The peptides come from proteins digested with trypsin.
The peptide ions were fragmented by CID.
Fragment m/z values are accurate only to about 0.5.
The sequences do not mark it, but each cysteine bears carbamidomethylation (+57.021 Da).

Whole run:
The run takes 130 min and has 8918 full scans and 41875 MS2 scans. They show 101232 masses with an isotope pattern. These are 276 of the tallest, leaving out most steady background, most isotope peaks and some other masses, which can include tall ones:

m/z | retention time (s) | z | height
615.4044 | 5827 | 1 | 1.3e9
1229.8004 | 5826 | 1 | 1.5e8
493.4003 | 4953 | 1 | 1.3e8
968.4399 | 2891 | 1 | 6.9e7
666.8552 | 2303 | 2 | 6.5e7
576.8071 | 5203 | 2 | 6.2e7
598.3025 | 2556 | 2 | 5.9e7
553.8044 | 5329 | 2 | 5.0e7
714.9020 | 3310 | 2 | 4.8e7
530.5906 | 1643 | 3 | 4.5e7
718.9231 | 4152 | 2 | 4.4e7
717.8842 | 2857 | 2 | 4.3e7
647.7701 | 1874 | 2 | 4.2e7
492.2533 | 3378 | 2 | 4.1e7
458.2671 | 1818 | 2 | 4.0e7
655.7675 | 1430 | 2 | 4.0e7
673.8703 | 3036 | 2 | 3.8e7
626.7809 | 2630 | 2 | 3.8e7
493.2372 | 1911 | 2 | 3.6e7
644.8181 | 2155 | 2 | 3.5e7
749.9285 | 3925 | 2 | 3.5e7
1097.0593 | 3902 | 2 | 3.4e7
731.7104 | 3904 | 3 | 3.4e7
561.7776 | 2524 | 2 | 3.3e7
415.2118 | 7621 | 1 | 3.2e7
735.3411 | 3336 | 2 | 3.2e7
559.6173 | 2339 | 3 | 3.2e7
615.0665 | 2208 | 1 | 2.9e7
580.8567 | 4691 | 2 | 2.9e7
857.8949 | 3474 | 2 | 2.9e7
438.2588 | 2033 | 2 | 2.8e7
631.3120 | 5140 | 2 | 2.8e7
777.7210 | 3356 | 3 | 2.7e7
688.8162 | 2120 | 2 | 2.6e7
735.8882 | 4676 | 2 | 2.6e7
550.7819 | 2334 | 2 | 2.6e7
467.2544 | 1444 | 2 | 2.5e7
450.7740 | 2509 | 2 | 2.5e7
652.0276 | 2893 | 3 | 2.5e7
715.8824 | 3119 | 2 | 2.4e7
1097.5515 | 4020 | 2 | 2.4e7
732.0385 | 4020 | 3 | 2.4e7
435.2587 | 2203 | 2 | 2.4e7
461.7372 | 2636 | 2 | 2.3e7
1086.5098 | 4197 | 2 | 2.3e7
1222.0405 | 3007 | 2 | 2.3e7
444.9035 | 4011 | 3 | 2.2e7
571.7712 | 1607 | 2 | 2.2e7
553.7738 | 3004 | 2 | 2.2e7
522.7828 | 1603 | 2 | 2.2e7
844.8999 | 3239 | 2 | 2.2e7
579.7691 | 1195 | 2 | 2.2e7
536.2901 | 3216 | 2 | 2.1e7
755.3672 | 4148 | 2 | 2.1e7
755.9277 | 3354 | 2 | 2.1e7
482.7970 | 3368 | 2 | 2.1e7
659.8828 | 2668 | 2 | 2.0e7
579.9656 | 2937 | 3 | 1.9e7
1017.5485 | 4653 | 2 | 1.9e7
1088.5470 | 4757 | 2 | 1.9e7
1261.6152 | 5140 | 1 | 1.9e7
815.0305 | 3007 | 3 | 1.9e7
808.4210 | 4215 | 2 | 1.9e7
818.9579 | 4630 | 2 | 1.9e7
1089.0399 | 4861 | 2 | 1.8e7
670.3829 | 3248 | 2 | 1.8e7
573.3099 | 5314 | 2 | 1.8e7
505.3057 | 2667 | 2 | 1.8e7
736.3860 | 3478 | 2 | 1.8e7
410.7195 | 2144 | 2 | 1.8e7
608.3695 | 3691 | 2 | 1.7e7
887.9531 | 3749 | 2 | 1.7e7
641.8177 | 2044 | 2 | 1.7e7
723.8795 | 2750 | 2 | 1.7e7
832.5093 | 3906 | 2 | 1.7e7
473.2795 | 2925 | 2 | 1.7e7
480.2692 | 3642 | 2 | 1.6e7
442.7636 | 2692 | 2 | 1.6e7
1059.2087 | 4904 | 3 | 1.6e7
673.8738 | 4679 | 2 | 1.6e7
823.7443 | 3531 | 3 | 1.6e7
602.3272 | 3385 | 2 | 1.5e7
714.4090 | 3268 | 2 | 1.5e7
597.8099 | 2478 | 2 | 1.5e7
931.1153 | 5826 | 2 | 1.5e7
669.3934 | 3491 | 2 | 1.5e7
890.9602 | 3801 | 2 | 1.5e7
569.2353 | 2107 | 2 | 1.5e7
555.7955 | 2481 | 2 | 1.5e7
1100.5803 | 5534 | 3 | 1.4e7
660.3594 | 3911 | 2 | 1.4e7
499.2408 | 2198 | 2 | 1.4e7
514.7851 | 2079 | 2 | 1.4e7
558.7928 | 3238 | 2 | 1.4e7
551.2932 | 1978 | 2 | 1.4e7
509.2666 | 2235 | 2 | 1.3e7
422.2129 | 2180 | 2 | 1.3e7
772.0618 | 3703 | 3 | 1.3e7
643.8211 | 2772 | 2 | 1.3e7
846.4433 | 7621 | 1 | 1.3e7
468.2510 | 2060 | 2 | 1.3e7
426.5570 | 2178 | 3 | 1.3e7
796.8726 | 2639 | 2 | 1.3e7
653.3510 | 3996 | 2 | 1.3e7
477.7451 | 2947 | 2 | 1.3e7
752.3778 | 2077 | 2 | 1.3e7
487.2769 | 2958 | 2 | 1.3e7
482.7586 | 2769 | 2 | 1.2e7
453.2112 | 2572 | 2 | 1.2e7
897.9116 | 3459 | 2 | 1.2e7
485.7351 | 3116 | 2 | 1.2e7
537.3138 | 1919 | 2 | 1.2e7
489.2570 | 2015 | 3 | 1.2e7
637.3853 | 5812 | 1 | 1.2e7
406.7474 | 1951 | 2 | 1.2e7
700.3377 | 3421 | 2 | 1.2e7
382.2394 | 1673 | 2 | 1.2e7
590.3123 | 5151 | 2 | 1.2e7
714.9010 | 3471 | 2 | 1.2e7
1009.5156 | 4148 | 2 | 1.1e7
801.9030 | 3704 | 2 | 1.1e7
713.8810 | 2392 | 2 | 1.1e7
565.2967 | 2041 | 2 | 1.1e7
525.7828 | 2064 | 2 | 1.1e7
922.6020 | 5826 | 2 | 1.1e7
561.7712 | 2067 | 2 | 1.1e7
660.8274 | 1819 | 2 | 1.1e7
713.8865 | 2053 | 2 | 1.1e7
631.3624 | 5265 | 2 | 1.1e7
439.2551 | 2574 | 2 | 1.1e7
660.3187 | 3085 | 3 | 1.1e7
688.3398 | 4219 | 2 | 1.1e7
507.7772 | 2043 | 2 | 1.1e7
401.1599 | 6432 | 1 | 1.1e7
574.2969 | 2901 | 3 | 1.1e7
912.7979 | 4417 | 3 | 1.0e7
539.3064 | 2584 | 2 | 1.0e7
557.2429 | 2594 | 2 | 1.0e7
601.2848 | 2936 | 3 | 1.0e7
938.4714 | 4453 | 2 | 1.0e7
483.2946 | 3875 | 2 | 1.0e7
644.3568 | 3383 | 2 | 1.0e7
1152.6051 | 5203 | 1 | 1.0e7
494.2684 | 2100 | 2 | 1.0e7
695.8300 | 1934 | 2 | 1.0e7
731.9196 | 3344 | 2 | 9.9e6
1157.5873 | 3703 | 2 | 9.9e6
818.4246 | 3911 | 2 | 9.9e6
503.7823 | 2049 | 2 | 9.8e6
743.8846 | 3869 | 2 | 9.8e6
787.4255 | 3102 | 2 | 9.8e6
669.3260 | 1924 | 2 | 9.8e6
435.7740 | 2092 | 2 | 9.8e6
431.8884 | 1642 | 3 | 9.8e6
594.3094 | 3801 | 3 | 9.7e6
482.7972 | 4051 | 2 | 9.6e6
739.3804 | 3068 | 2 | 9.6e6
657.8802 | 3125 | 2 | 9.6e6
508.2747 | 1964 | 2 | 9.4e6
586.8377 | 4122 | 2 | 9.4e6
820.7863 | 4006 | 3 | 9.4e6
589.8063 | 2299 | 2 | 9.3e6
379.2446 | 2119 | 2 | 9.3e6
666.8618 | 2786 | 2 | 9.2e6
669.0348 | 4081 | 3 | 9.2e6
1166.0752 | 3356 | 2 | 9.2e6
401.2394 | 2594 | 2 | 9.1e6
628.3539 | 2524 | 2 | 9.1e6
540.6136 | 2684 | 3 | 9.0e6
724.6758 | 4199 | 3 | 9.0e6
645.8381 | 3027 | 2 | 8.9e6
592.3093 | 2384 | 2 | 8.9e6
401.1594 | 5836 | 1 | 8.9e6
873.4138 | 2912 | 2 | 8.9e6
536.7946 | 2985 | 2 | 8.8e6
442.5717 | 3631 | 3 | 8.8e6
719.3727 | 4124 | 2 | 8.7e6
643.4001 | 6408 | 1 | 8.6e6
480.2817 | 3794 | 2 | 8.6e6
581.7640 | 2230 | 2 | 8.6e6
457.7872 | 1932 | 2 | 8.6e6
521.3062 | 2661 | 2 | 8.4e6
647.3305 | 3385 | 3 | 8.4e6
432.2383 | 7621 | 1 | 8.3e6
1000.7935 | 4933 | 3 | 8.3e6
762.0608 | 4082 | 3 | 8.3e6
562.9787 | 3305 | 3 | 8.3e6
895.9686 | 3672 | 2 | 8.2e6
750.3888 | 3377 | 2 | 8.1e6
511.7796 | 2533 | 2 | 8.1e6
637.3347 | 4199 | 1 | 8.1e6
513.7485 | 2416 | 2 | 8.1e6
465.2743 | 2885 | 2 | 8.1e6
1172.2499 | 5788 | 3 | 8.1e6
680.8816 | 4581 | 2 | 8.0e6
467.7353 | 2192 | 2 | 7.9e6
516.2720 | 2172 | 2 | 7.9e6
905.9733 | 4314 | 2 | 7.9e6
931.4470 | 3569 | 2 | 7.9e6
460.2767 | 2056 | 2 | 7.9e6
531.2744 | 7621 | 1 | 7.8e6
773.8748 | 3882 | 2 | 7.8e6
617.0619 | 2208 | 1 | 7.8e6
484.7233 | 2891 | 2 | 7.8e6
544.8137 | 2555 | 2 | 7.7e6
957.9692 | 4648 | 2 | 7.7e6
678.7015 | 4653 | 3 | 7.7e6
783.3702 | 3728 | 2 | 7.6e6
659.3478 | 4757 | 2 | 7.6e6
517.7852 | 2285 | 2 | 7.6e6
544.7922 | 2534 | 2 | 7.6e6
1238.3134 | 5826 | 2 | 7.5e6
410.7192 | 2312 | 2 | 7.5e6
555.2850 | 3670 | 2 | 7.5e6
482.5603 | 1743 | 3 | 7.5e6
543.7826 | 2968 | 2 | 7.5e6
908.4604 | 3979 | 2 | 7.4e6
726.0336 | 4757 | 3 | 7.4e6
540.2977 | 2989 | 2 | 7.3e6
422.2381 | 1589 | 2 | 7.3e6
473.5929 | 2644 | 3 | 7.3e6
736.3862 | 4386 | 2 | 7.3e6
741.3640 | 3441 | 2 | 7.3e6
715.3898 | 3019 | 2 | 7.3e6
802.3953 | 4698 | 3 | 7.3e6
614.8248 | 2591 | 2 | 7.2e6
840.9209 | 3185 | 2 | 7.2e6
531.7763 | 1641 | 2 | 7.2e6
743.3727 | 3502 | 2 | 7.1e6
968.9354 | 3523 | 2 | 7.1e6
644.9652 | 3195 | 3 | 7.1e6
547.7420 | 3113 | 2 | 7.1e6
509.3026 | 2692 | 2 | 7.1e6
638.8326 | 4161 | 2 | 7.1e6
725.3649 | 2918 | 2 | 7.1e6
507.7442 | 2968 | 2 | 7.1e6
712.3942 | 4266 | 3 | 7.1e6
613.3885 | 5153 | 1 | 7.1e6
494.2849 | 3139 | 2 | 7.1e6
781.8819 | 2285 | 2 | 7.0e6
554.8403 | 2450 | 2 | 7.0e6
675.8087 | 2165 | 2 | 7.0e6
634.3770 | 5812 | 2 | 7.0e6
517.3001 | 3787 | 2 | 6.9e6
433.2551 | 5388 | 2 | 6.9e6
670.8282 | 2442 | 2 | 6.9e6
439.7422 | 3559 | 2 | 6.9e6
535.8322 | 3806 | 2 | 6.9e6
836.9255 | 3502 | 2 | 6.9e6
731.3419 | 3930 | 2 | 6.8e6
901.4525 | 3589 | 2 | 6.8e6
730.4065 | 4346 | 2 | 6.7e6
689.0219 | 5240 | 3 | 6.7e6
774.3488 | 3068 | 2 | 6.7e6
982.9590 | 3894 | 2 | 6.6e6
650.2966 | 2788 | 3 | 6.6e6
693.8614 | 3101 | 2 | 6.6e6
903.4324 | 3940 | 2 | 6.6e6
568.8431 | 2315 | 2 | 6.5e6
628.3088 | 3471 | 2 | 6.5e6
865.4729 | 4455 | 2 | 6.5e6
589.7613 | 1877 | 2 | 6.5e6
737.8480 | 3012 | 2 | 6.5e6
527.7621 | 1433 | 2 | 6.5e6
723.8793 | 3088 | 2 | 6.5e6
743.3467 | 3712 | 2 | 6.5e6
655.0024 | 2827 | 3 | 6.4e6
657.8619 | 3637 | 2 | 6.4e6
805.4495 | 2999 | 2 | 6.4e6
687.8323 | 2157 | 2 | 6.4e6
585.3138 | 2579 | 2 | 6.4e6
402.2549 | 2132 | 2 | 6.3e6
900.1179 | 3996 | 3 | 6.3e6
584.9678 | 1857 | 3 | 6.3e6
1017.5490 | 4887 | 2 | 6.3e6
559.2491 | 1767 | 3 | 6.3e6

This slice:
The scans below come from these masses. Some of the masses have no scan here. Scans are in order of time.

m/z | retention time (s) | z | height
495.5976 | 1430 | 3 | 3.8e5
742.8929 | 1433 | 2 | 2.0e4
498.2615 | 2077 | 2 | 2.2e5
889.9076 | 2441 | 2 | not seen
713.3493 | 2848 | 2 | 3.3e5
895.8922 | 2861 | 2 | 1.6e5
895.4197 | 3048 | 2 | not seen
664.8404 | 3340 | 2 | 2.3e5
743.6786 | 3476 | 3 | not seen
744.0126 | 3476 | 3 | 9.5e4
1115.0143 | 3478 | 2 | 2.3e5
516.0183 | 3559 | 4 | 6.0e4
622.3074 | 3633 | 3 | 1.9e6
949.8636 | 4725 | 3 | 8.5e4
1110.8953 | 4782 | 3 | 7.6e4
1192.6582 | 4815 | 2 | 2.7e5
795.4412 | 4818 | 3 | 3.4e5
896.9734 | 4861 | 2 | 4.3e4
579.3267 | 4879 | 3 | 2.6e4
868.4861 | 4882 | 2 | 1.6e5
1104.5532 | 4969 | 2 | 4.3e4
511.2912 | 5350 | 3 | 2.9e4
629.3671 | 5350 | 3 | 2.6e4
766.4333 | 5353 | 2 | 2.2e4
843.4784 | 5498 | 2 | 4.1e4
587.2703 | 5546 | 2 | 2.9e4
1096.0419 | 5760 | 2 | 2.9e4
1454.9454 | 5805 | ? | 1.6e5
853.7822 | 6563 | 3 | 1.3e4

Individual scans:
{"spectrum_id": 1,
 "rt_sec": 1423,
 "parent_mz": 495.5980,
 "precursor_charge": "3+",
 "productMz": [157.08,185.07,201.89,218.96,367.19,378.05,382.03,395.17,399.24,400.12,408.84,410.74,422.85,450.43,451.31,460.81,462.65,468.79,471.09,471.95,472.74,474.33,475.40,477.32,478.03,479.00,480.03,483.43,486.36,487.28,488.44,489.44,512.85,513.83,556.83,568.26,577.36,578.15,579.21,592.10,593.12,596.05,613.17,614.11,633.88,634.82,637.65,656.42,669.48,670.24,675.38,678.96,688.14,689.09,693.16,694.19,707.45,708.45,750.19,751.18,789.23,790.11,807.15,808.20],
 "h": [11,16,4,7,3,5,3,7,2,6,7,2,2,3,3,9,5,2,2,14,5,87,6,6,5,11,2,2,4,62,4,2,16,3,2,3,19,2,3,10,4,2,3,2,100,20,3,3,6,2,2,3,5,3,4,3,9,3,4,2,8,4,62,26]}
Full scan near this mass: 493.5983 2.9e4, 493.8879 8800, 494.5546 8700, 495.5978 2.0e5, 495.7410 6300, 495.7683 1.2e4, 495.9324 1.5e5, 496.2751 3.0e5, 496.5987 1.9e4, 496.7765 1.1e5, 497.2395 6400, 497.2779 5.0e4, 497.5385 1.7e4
What each peak is: b(2) (218.96) | y(7)++ (408.84) | y(12)+++ (471.95) | y(8)++ (477.32) | y(9)++ (512.85) | y(10)++ (577.36) | y(11)++ (633.88) | y(12)++ (707.45)
First choice: AM(ox)IEAHKGEEILK
Certainty: 0.99

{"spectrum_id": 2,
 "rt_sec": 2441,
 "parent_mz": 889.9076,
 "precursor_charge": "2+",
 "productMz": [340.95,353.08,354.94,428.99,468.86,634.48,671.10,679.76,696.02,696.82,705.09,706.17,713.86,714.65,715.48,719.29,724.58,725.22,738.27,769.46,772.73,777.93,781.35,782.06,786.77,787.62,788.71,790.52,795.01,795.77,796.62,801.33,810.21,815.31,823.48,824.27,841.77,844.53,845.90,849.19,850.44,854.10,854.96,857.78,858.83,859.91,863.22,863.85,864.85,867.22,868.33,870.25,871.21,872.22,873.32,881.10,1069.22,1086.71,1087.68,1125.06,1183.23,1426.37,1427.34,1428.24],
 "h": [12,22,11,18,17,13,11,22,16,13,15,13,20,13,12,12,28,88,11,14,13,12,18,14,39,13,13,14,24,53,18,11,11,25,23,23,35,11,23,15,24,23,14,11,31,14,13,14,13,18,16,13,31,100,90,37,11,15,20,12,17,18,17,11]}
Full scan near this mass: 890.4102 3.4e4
What each peak is: y(3) or b(4)-NH3 (353.08) | b(8) (769.46) | y(14)++ (790.52) | b(14)++ (795.77) | prec-H2O++ (881.10)
First choice: AQLGATLNHYNNEYGN
Certainty: 0.98

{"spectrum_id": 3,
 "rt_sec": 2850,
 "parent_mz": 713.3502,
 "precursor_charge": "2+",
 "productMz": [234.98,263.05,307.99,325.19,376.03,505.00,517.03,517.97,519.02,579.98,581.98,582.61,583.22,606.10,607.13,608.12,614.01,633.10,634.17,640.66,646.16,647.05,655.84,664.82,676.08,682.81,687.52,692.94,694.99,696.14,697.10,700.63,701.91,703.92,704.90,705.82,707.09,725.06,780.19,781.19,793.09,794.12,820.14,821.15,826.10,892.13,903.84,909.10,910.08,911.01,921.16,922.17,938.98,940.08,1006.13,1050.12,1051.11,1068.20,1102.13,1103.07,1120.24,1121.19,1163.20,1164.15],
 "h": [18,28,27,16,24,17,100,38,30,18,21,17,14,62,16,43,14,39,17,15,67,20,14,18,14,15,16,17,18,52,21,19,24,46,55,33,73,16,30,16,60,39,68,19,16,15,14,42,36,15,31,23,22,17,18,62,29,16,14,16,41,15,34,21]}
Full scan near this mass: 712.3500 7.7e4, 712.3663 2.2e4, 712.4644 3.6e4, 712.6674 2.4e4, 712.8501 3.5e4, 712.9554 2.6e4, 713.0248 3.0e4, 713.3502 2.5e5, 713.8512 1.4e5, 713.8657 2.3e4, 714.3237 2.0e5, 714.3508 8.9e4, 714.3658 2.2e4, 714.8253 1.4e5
What each peak is: a(2) (234.98) | b(2) (263.05) | b(3) (376.03) | b(4) (505.00) | y(5) (517.03) | y(5) 13C (517.97) | y(10)++ (581.98) | b(5) (633.10) | b(5) 13C (634.17) | y(6) (646.16) | y(6) 13C (647.05) | prec-H2O++ (703.92) | b(6) (780.19) | b(6) 13C (781.19) | y(7) (793.09) | y(7) 13C (794.12) | b(7)-NH3 (892.13) | b(7) (909.10) | y(8) (921.16) | y(8) 13C (922.17) | b(8) (1006.13) | y(9) (1050.12) | y(9) 13C (1051.11) | y(10) (1163.20) | y(10) 13C (1164.15)
First choice: VYIEQFEPDASK
Certainty: 0.99

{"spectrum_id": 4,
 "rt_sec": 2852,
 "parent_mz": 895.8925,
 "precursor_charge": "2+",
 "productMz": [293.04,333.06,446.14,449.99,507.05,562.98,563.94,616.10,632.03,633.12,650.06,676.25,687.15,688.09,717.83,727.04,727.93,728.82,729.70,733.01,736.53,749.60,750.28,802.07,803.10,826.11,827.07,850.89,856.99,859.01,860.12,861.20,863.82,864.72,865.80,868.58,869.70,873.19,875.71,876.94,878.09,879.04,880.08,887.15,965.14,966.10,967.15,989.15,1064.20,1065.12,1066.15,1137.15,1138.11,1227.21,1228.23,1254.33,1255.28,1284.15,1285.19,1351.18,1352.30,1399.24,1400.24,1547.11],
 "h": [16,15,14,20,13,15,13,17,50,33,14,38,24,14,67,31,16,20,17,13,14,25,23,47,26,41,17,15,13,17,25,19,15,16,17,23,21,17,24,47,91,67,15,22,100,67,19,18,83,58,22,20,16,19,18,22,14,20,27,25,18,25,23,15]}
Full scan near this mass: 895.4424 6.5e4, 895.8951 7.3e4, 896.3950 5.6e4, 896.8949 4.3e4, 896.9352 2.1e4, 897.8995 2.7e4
What each peak is: b(4) (507.05) | b(5) (563.94) | y(5) (616.10) | y(6) (687.15) | y(6) 13C (688.09) | b(6) (727.04) | b(6) 13C (727.93) | y(13)++ (749.60) | y(7) (802.07) | y(7) 13C (803.10) | b(7) (826.11) | b(7) 13C (827.07) | y(8) (965.14) | y(8) 13C (966.10) | b(8) (989.15) | y(9) (1064.20) | y(9) 13C (1065.12) | y(10) (1227.21) | y(10) 13C (1228.23) | y(12) (1399.24) | y(12) 13C (1400.24)
First choice: YEVDGYVYDANEEPK
Certainty: 0.99

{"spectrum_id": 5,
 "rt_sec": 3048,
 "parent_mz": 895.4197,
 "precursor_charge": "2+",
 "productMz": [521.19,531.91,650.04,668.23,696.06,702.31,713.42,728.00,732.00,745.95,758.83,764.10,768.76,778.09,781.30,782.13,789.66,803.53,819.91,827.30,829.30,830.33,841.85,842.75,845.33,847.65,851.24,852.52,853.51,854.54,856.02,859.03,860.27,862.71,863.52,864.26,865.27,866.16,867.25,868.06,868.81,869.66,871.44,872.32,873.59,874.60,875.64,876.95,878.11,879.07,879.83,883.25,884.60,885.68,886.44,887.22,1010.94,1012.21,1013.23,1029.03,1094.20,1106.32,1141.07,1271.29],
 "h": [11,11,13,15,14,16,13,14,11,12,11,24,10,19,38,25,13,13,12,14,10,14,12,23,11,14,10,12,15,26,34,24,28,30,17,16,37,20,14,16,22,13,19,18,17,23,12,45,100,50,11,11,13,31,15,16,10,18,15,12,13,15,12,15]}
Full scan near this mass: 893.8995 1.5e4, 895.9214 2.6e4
What each peak is: y(5) (521.19) | y(6) (650.04) | y(7) (764.10) | b(7) (778.09) | y(8) (865.27) | y(8) 13C (866.16) | y(9) (1012.21)
First choice: YAITAEEFTNEM(ox)VGAK
Certainty: 0.90

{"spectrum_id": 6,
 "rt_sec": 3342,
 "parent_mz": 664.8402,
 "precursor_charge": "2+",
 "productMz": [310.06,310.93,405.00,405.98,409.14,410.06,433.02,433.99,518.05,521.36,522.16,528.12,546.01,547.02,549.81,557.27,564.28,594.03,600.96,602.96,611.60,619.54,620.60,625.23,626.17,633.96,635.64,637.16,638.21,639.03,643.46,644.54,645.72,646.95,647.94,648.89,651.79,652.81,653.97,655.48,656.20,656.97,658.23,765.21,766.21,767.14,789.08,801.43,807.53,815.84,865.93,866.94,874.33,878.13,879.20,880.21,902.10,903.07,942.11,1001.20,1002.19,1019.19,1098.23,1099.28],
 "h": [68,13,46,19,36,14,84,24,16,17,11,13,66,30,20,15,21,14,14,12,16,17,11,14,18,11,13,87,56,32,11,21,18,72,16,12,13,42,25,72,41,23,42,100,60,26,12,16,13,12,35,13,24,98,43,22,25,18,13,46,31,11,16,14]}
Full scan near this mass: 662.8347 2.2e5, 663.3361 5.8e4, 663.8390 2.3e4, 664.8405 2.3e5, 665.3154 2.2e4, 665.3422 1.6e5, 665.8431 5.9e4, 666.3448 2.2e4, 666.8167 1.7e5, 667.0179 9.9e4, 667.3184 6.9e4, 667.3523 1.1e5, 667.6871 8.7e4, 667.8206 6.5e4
What each peak is: y(2) (310.06) | y(3) (409.14) | y(3) 13C (410.06) | b(4)-H2O (433.02) | b(4)-H2O 13C (433.99) | y(8)++ (521.36) | y(9)++ (549.81) | b(5) (564.28) | y(5) (637.16) | prec-H2O++ (655.48) | y(6) (765.21) | y(6) 13C (766.21) | b(7)-H2O (789.08) | y(7) (878.13) | y(7) 13C (879.20) | b(9) (1019.19) | y(9) (1098.23) | y(9) 13C (1099.28)
First choice: ETGYLQDLVYK
Certainty: 0.99

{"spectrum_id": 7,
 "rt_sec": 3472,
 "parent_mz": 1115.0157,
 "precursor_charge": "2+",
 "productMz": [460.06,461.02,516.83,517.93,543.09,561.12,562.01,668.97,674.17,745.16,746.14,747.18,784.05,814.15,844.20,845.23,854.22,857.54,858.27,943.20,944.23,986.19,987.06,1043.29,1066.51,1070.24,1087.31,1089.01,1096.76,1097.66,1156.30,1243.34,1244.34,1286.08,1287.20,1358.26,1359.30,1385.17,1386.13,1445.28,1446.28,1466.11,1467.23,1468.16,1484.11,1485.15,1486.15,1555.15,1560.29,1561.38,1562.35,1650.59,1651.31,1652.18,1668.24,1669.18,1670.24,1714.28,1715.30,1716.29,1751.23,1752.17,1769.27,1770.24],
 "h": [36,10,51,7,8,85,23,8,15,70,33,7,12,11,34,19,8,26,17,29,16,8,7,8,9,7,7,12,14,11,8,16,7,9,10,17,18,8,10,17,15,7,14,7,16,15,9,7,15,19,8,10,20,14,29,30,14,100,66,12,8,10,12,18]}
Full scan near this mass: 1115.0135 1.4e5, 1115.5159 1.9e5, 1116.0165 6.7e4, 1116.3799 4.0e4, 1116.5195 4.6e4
What each peak is: y(4) (460.06) | y(4) 13C (461.02) | y(5)-H2O (543.09) | y(5) (561.12) | y(5) 13C (562.01) | b(5) (668.97) | y(6) (674.17) | y(7) (745.16) | y(7) 13C (746.14) | b(6) (784.05) | y(8) (844.20) | y(8) 13C (845.23) | y(16)++ or b(7)-NH3 (854.22) | y(9) (943.20) | y(9) 13C (944.23) | b(8) (986.19) | y(11) (1156.30) | y(12) (1243.34) | y(12) 13C (1244.34) | b(11) (1286.08) | y(13) (1358.26) | y(13) 13C (1359.30) | b(12) (1385.17) | y(14) (1445.28) | y(14) 13C (1446.28) | b(13)-NH3 (1467.23) | b(13)-NH3 13C (1468.16) | b(15)-H2O (1650.59)
First choice: YEDNFDSN(deam)SNVVVAITPTDK
Certainty: 0.95

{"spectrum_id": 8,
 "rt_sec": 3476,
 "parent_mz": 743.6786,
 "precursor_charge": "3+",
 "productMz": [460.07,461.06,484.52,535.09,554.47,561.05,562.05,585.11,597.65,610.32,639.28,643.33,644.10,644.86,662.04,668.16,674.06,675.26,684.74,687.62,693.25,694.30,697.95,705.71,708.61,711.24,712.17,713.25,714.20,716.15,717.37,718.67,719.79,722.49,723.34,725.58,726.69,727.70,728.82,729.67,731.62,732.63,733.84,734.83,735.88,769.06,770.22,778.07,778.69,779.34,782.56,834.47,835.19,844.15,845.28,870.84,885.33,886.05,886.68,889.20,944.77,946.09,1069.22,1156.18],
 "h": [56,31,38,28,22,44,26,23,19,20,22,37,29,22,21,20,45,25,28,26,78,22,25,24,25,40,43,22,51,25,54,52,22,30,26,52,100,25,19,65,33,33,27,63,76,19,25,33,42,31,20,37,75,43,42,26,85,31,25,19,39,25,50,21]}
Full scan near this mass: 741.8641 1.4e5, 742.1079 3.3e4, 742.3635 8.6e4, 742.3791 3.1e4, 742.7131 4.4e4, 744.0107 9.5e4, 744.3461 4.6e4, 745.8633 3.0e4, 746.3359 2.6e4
What each peak is: y(4) (460.07) | y(5) (561.05) | b(10)-H2O++ (585.11) | y(6) (674.06) | b(12)++ (693.25) | b(14)++ (778.69) | b(15)++ (835.19) | y(8) (844.15) | b(16)++ (885.33)
First choice: YEDNFDSNSN(deam)VVVAITPTDK
Certainty: 0.25
Could also be: YEDNFDSN(deam)SNVVVAITPTDK - 0.15

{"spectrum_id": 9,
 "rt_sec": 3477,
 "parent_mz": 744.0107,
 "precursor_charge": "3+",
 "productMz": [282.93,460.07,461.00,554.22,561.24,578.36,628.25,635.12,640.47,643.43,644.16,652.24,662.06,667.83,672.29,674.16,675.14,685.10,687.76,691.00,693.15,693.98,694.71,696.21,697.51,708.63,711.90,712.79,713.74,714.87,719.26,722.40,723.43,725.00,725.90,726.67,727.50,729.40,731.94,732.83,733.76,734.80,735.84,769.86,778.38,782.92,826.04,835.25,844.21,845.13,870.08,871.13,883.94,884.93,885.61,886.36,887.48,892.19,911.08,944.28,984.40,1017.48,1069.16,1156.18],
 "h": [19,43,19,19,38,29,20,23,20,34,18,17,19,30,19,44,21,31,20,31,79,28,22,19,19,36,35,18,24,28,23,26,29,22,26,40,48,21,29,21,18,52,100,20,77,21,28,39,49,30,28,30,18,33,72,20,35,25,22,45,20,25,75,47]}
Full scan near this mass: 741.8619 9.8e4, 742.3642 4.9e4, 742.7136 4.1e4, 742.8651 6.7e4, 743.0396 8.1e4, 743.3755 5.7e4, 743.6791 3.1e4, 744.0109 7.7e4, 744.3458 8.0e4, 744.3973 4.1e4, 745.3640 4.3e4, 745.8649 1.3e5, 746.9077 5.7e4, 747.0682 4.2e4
What each peak is: y(4) (460.07) | y(5) (561.24) | b(11)++ (643.43) | y(6) (674.16) | y(6) 13C (675.14) | b(12)++ (693.15) | y(14)++ (723.43) | b(14)++ (778.38) | b(15)++ (835.25) | y(8) (844.21) | y(8) 13C (845.13) | b(7) (871.13) | b(16)++ (885.61) | b(18)++ (984.40)
First choice: YEDNFDSNSN(deam)VVVAITPTDK selected as M+1
Certainty: 0.40
Could also be: YEDNFDSN(deam)SNVVVAITPTDK selected as M+1 - 0.25

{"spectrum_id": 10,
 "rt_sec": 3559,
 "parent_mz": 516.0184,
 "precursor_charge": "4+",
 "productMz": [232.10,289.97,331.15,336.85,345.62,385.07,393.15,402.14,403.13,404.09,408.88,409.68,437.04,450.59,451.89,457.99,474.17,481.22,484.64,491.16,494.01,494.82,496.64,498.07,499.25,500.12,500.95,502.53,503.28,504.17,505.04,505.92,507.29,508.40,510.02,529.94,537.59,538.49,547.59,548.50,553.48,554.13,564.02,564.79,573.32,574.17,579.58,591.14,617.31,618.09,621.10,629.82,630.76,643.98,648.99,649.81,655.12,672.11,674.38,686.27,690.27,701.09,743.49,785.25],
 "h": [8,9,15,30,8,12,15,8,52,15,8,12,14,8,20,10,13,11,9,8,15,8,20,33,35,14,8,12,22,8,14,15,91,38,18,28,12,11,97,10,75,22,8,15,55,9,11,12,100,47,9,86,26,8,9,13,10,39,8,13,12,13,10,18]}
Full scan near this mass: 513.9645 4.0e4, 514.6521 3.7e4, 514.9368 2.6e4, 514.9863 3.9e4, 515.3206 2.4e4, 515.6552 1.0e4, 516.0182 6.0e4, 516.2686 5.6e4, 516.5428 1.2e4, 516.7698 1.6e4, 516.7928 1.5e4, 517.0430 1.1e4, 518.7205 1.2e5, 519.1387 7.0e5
What each peak is: y(2) (289.97) | y(7)++ (402.14) | y(3) (403.13) | y(3) 13C (404.09) | y(4) (474.17) | b(9)++ (537.59) | b(10)++ or b(5) (573.32) | b(11)++ or b(17)+++ (629.82) | b(6) (672.11) | b(12)++ or y(12)-H2O++ (686.27) | y(6) (690.27)
First choice: ANLHHVWDTAIIDTALDR
Certainty: 0.99

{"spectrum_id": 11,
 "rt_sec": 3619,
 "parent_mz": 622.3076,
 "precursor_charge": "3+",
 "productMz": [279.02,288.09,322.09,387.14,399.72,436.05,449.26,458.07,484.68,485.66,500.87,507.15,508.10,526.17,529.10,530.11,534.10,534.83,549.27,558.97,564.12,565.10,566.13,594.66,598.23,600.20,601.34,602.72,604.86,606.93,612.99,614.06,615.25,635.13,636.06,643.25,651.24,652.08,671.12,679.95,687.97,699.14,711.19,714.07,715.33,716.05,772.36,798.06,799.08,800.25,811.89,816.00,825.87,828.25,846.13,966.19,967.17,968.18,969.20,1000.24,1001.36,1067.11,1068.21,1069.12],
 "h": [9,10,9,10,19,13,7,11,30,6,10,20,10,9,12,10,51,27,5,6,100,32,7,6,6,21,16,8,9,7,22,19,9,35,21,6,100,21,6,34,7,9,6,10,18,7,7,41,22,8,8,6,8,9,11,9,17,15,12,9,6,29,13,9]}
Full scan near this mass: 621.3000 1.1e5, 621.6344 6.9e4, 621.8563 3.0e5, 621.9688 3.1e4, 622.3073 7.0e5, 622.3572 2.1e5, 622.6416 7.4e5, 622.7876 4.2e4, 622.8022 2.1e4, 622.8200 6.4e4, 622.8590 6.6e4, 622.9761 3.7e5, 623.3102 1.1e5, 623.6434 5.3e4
What each peak is: no ion series assigned
First choice: unidentified

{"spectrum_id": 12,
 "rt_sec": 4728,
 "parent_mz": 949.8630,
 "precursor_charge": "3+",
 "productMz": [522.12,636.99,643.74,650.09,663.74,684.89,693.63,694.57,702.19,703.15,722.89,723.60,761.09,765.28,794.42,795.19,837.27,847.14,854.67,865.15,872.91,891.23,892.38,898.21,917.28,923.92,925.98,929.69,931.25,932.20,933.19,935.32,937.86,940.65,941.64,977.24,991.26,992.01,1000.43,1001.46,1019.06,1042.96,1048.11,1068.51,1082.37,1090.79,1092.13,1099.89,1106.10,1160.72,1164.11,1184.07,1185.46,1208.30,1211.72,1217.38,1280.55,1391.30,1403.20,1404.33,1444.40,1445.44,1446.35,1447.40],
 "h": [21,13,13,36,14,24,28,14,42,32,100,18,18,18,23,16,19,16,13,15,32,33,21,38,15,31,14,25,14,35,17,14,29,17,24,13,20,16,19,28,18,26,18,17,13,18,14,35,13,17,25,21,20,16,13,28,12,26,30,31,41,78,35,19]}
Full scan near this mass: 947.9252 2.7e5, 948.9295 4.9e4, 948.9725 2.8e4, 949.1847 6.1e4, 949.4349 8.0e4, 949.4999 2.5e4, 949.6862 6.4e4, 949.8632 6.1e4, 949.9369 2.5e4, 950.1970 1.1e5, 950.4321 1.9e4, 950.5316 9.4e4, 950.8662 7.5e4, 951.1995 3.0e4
What each peak is: y(4) (522.12) | y(5) (650.09) | b(13)++ (702.19) | y(12)++ (722.89) | b(16)++ or y(15)++ (872.91) | y(7) (891.23) | y(7) 13C (892.38) | y(16)++ or b(17)++ (929.69) | b(19)++ (1042.96) | b(20)++ (1099.89) | b(11)-H2O (1185.46) | b(23)++ (1280.55) | y(12) (1444.40)
First choice: LPAKPQNIQNVSIPEDLVQIQAYLR
Certainty: 0.90

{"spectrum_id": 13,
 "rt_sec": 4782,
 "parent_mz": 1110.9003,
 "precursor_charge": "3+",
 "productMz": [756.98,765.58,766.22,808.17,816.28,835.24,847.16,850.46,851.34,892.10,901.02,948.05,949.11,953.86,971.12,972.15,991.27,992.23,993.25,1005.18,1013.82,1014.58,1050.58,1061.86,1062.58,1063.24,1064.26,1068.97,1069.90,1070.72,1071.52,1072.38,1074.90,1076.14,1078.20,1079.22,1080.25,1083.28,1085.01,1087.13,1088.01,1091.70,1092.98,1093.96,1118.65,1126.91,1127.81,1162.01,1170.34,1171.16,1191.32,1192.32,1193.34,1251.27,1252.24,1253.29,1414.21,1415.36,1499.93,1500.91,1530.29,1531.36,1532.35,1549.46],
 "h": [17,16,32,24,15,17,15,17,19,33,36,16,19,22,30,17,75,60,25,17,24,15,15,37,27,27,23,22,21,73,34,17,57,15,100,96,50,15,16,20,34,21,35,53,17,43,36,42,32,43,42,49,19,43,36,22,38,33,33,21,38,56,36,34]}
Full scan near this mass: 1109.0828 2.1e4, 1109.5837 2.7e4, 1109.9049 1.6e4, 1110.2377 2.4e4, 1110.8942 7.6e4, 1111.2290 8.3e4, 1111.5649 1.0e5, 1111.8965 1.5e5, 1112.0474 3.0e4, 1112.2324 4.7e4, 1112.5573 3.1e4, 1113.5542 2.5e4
What each peak is: y(15)++ (816.28) | b(9) (835.24) | b(16)++ (850.46) | b(17)++ (901.02) | b(18)++ (949.11) | y(17)++ (953.86) | y(9) (991.27) | y(9) 13C (992.23) | b(19)++ (1013.82) | b(20)++ (1070.72) | y(10) (1078.20) | b(21)++ (1126.91) | b(22)++ (1170.34) | y(11) (1191.32) | y(21)++ or b(12)-NH3 (1192.32) | b(28)++ (1499.93) | b(29)++ (1549.46)
First choice: VQAHAASAVLNFSENCTPEILSPYLDGIVSK
Certainty: 0.99

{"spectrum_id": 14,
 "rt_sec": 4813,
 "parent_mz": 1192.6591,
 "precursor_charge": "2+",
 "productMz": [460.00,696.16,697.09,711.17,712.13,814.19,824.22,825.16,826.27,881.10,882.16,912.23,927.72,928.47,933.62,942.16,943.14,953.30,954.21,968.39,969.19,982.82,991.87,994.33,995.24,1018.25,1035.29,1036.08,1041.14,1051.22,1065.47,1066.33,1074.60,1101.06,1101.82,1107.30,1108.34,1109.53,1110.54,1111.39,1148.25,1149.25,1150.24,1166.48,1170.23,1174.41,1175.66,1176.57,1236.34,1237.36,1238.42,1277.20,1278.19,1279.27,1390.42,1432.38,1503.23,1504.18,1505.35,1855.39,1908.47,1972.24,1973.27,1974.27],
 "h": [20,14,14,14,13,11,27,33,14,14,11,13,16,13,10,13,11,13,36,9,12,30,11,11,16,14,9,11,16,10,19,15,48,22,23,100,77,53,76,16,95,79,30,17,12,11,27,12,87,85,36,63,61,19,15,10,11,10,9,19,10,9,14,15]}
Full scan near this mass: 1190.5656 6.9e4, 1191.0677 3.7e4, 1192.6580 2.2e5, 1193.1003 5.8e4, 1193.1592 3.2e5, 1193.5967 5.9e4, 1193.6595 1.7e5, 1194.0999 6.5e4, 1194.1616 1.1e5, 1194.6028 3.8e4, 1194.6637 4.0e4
What each peak is: b(9) (881.10) | b(10) (994.33) | y(11) (1051.22) | b(22)++ (1074.60) | b(11) (1107.30) | b(11) 13C (1108.34) | y(12) (1148.25) | y(12) 13C (1149.25) | b(12) (1236.34) | b(12) 13C (1237.36) | y(13) (1277.20) | y(13) 13C (1278.19) | y(14) (1390.42)
First choice: GLIKPGESVLIEPTSGNTGIALAF
Certainty: 0.90

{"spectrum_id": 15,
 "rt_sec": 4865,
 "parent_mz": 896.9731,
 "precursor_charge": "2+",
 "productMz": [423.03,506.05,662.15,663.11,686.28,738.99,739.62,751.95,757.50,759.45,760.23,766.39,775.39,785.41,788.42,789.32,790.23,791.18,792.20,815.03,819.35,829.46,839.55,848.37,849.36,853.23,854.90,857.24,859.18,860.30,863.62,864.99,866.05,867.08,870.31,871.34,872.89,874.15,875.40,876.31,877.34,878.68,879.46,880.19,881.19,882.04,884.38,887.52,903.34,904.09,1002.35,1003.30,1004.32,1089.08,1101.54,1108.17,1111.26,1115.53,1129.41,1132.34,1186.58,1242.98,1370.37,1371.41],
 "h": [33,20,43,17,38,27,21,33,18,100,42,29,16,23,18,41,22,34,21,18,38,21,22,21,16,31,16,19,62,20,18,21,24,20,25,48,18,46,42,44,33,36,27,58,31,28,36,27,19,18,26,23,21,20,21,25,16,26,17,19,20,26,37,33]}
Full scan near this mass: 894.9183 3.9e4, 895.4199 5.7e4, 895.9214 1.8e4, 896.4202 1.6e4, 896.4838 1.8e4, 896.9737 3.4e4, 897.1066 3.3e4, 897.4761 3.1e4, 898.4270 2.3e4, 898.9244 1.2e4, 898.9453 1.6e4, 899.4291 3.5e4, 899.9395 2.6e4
What each peak is: b(3) (423.03) | y(4) (506.05) | y(6) (662.15) | y(6) 13C (663.11) | y(14)++ (759.45) | b(7) (791.18) | b(7) 13C (792.20) | y(8) (903.34) | y(9) (1002.35) | y(10) (1101.54) | y(13) (1370.37) | y(13) 13C (1371.41)
First choice: FQFPDGVVLQGVFSPR
Certainty: 0.99

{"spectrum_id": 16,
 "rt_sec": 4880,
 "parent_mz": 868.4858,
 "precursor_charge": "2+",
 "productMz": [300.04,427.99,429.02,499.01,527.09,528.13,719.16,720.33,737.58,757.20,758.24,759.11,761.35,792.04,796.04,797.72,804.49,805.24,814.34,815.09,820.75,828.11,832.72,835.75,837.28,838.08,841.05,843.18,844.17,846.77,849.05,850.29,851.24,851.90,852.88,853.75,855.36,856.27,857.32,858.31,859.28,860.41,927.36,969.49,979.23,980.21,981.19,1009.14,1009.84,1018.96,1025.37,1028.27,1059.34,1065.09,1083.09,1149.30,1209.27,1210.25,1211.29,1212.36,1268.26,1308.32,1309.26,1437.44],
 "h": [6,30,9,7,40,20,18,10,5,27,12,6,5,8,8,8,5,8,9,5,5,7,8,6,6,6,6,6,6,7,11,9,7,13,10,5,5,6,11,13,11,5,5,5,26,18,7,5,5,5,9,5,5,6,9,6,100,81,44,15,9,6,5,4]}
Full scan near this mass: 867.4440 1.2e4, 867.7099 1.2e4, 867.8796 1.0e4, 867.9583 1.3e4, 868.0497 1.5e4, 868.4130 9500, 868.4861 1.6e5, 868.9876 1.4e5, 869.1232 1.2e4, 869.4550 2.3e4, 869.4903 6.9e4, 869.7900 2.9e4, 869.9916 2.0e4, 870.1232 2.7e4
What each peak is: b(3) (427.99) | b(3) 13C (429.02) | a(4) (499.01) | b(4) (527.09) | y(13)++ (719.16) | y(7) (757.20) | y(7) 13C (758.24) | b(8) (979.23) | b(8) 13C (980.21) | b(9)-NH3 (1059.34) | y(11) (1209.27) | y(11) 13C (1210.25)
First choice: LWQVPEILPDEVLGK
Certainty: 0.90

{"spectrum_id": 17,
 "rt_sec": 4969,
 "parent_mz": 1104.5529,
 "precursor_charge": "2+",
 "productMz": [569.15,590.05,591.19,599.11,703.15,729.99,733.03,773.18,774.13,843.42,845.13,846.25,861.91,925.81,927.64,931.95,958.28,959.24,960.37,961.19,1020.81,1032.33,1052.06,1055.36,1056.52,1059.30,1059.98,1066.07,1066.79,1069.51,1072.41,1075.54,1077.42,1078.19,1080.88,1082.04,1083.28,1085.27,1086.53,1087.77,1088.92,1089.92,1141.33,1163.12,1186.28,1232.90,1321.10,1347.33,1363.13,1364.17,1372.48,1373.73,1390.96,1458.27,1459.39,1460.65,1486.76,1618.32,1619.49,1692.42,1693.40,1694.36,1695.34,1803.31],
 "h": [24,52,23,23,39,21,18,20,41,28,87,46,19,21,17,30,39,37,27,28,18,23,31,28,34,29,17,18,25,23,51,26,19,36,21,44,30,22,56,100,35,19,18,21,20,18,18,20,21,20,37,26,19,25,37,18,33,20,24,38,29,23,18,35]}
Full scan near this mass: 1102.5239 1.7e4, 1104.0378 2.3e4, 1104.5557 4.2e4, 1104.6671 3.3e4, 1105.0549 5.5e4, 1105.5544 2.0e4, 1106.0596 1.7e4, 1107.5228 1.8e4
What each peak is: y(5) (590.05) | y(5) 13C (591.19) | y(6) (703.15) | b(7)-NH3 (733.03) | y(7) (774.13) | y(8) (845.13) | y(8) 13C (846.25) | y(18)++ (931.95) | y(9) (958.28) | y(11) (1186.28)
First choice: CNAGLSFSNADLIAALTLNDK
Certainty: 0.90

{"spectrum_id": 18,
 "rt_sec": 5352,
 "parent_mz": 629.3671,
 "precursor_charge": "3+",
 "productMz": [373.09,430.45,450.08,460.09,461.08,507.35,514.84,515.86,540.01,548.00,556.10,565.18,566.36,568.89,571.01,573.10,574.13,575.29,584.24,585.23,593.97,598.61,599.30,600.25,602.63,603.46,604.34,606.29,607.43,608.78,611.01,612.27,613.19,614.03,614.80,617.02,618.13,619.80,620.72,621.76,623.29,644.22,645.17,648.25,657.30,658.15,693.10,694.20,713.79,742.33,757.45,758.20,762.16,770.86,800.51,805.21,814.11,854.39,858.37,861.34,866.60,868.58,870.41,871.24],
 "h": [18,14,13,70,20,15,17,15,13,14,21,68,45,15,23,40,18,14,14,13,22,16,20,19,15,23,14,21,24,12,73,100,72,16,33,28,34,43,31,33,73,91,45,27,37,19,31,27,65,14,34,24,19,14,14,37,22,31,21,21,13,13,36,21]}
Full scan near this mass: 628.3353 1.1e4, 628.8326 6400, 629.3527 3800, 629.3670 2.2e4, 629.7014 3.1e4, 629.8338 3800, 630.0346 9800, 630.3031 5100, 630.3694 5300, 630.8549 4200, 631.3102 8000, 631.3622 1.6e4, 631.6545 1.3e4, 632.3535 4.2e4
What each peak is: y(3) (373.09) | b(8)++ (450.08) | y(4) (460.09) | y(4) 13C (461.08) | b(9)++ (514.84) | b(10)++ (565.18) | y(5) (573.10) | y(5) 13C (574.13) | b(11)++ (621.76) | prec-H2O+++ (623.29) | y(6) (644.22) | y(6) 13C (645.17) | b(12)++ (657.30) | b(13)++ (713.79) | y(7) or b(14)++ (757.45) | b(15)++ (814.11) | y(8) (858.37) | b(16)++ (870.41)
First choice: KDLTLQEAETIALSILK
Certainty: 0.99

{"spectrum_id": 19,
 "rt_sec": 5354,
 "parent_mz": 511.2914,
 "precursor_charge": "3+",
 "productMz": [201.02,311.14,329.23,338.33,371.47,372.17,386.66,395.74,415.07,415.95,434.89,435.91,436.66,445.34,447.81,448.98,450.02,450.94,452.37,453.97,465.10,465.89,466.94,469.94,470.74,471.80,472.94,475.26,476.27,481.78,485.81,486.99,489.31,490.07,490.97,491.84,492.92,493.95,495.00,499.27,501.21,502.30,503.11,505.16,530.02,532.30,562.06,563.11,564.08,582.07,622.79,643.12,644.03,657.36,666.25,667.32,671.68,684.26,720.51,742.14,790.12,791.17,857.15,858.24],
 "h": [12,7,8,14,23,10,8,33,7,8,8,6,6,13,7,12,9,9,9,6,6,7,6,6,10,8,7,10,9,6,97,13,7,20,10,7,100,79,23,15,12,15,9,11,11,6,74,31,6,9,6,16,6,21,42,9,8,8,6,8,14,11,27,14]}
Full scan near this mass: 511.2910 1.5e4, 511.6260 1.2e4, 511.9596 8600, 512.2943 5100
What each peak is: b(2) or b(4)++ (201.02) | y(7)++ (338.33) | b(7)++ (371.47) | y(8)++ (395.74) | y(9)++ (445.34) | b(9)++ (485.81) | b(5) (530.02) | y(6) (562.06) | y(6) 13C (563.11) | b(6) (643.12) | b(6) 13C (644.03) | y(13)++ (666.25) | b(14)-H2O++ (684.26) | b(7) (742.14) | y(8) (790.12) | b(8) (857.15) | b(8) 13C (858.24)
First choice: SLISEIVDIGSASLK
Certainty: 0.99

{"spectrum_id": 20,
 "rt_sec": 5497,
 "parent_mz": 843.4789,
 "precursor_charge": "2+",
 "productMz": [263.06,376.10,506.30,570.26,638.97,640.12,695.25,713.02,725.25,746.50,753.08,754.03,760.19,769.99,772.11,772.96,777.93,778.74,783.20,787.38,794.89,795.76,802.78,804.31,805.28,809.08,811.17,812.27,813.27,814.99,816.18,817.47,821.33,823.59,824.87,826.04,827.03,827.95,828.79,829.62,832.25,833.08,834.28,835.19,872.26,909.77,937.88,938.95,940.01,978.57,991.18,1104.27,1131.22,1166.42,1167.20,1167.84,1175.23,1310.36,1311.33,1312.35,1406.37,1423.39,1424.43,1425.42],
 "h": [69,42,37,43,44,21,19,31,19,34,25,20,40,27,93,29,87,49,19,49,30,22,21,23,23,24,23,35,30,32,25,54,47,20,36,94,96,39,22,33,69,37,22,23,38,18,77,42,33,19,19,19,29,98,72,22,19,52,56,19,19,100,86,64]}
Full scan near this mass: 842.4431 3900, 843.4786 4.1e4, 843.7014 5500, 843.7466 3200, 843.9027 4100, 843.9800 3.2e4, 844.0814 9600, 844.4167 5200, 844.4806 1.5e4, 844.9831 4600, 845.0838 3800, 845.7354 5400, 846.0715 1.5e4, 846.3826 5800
What each peak is: no ion series assigned
First choice: no reliable match

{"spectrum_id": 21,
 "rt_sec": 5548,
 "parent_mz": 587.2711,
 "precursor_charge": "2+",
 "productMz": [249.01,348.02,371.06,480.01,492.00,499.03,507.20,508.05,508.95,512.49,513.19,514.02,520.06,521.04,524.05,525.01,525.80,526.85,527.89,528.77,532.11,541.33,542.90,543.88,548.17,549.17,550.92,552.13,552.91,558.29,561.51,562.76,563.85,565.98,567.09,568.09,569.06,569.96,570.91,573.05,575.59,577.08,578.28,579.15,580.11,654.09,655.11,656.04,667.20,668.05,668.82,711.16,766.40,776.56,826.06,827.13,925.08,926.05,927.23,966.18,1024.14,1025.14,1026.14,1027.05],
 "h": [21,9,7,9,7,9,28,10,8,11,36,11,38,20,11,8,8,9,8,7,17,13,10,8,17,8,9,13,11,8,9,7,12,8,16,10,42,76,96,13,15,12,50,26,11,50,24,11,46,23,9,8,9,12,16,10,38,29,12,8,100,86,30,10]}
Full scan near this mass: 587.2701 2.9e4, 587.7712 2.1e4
What each peak is: y(2) (249.01) | y(3) or a(3) (348.02) | b(4) (507.20) | b(4) 13C (508.05) | y(5) (520.06) | prec-H2O++ (578.28) | b(5) (654.09) | b(5) 13C (655.11) | y(6) (667.20) | y(6) 13C (668.05) | b(6) (711.16) | b(7) (826.06) | b(7) 13C (827.13) | b(8) (925.08) | b(8) 13C (926.05) | b(9) (1024.14)
First choice: FLDMFGDVVM
Certainty: 0.99

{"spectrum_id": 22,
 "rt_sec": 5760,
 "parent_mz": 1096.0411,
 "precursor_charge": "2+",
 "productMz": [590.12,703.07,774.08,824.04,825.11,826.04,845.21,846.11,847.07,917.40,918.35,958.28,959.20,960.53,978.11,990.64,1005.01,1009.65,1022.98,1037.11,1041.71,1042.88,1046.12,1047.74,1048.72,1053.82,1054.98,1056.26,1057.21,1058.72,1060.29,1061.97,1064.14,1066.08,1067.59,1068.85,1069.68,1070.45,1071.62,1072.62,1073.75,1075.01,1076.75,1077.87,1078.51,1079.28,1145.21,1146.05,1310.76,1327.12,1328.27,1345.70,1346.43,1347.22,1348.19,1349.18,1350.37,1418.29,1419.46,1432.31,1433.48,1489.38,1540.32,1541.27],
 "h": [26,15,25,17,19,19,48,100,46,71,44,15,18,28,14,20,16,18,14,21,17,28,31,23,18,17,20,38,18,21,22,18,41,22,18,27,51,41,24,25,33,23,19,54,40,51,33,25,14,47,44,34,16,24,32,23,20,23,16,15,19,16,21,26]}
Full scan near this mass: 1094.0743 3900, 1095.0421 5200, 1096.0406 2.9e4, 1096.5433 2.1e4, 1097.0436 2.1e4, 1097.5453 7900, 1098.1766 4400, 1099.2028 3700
What each peak is: y(8) (846.11) | y(8) 13C (847.07) | y(17)++ (917.40) | y(9) (959.20) | y(10) (1046.12) | b(9)-H2O (1056.26) | b(10) (1145.21) | b(10) 13C (1146.05) | b(13) (1432.31) | y(14) (1540.32)
First choice: (pyro)-QVFPPVFEFASISSQNADPK
Certainty: 0.90

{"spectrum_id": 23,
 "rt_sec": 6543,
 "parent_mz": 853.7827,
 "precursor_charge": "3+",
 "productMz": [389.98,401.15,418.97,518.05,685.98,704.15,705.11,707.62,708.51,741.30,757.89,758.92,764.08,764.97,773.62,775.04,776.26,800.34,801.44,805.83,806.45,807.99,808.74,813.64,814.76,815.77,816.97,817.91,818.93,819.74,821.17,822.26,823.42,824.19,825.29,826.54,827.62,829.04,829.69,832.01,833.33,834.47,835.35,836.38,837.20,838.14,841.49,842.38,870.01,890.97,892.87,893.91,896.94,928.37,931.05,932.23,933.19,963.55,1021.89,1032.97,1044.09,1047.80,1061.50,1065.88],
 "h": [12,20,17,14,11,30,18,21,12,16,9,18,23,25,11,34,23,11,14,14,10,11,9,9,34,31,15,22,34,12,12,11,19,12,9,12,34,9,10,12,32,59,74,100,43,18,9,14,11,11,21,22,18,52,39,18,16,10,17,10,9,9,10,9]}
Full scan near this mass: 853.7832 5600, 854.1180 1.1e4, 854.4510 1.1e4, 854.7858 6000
What each peak is: y(4) (389.98) | y(5) or b(4) (518.05) | y(6)-H2O (685.98) | y(6) (704.15) | y(6) 13C (705.11) | b(14)++ (707.62) | b(15)++ (764.08) | y(7) (775.04) | y(16)++ or b(16)++ (814.76) | b(17)-H2O++ (834.47) | b(18)++ (892.87) | b(19)++ (928.37) | y(9) or b(9) (931.05)
First choice: WAM(ox)LATLGAIAVEALTGVAWQDAGK
Certainty: 0.90

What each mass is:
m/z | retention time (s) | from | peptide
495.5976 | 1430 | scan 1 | AM(ox)IEAHKGEEILK
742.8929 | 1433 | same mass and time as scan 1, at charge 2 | AM(ox)IEAHKGEEILK
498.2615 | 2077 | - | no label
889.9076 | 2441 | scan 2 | AQLGATLNHYNNEYGN
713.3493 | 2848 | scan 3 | VYIEQFEPDASK
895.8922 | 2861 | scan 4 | YEVDGYVYDANEEPK
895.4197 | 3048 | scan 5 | YAITAEEFTNEM(ox)VGAK
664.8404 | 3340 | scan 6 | ETGYLQDLVYK
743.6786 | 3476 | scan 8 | YEDNFDSNSN(deam)VVVAITPTDK (only a guess)
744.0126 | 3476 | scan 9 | YEDNFDSNSN(deam)VVVAITPTDK selected as M+1 (only a guess)
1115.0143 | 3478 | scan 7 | YEDNFDSN(deam)SNVVVAITPTDK
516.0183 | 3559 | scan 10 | ANLHHVWDTAIIDTALDR
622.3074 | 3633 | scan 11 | no label
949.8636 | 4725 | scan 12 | LPAKPQNIQNVSIPEDLVQIQAYLR
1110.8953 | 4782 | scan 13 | VQAHAASAVLNFSENCTPEILSPYLDGIVSK
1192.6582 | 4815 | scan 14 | GLIKPGESVLIEPTSGNTGIALAF
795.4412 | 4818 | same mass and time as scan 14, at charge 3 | GLIKPGESVLIEPTSGNTGIALAF
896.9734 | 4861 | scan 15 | FQFPDGVVLQGVFSPR
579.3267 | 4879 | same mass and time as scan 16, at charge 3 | LWQVPEILPDEVLGK
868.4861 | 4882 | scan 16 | LWQVPEILPDEVLGK
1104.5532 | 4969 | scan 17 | CNAGLSFSNADLIAALTLNDK
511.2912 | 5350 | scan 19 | SLISEIVDIGSASLK
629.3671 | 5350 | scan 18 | KDLTLQEAETIALSILK
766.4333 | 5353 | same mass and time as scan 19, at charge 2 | SLISEIVDIGSASLK
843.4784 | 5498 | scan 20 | no label
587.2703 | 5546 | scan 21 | FLDMFGDVVM
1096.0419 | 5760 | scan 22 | (pyro)-QVFPPVFEFASISSQNADPK
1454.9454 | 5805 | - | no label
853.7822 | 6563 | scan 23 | WAM(ox)LATLGAIAVEALTGVAWQDAGK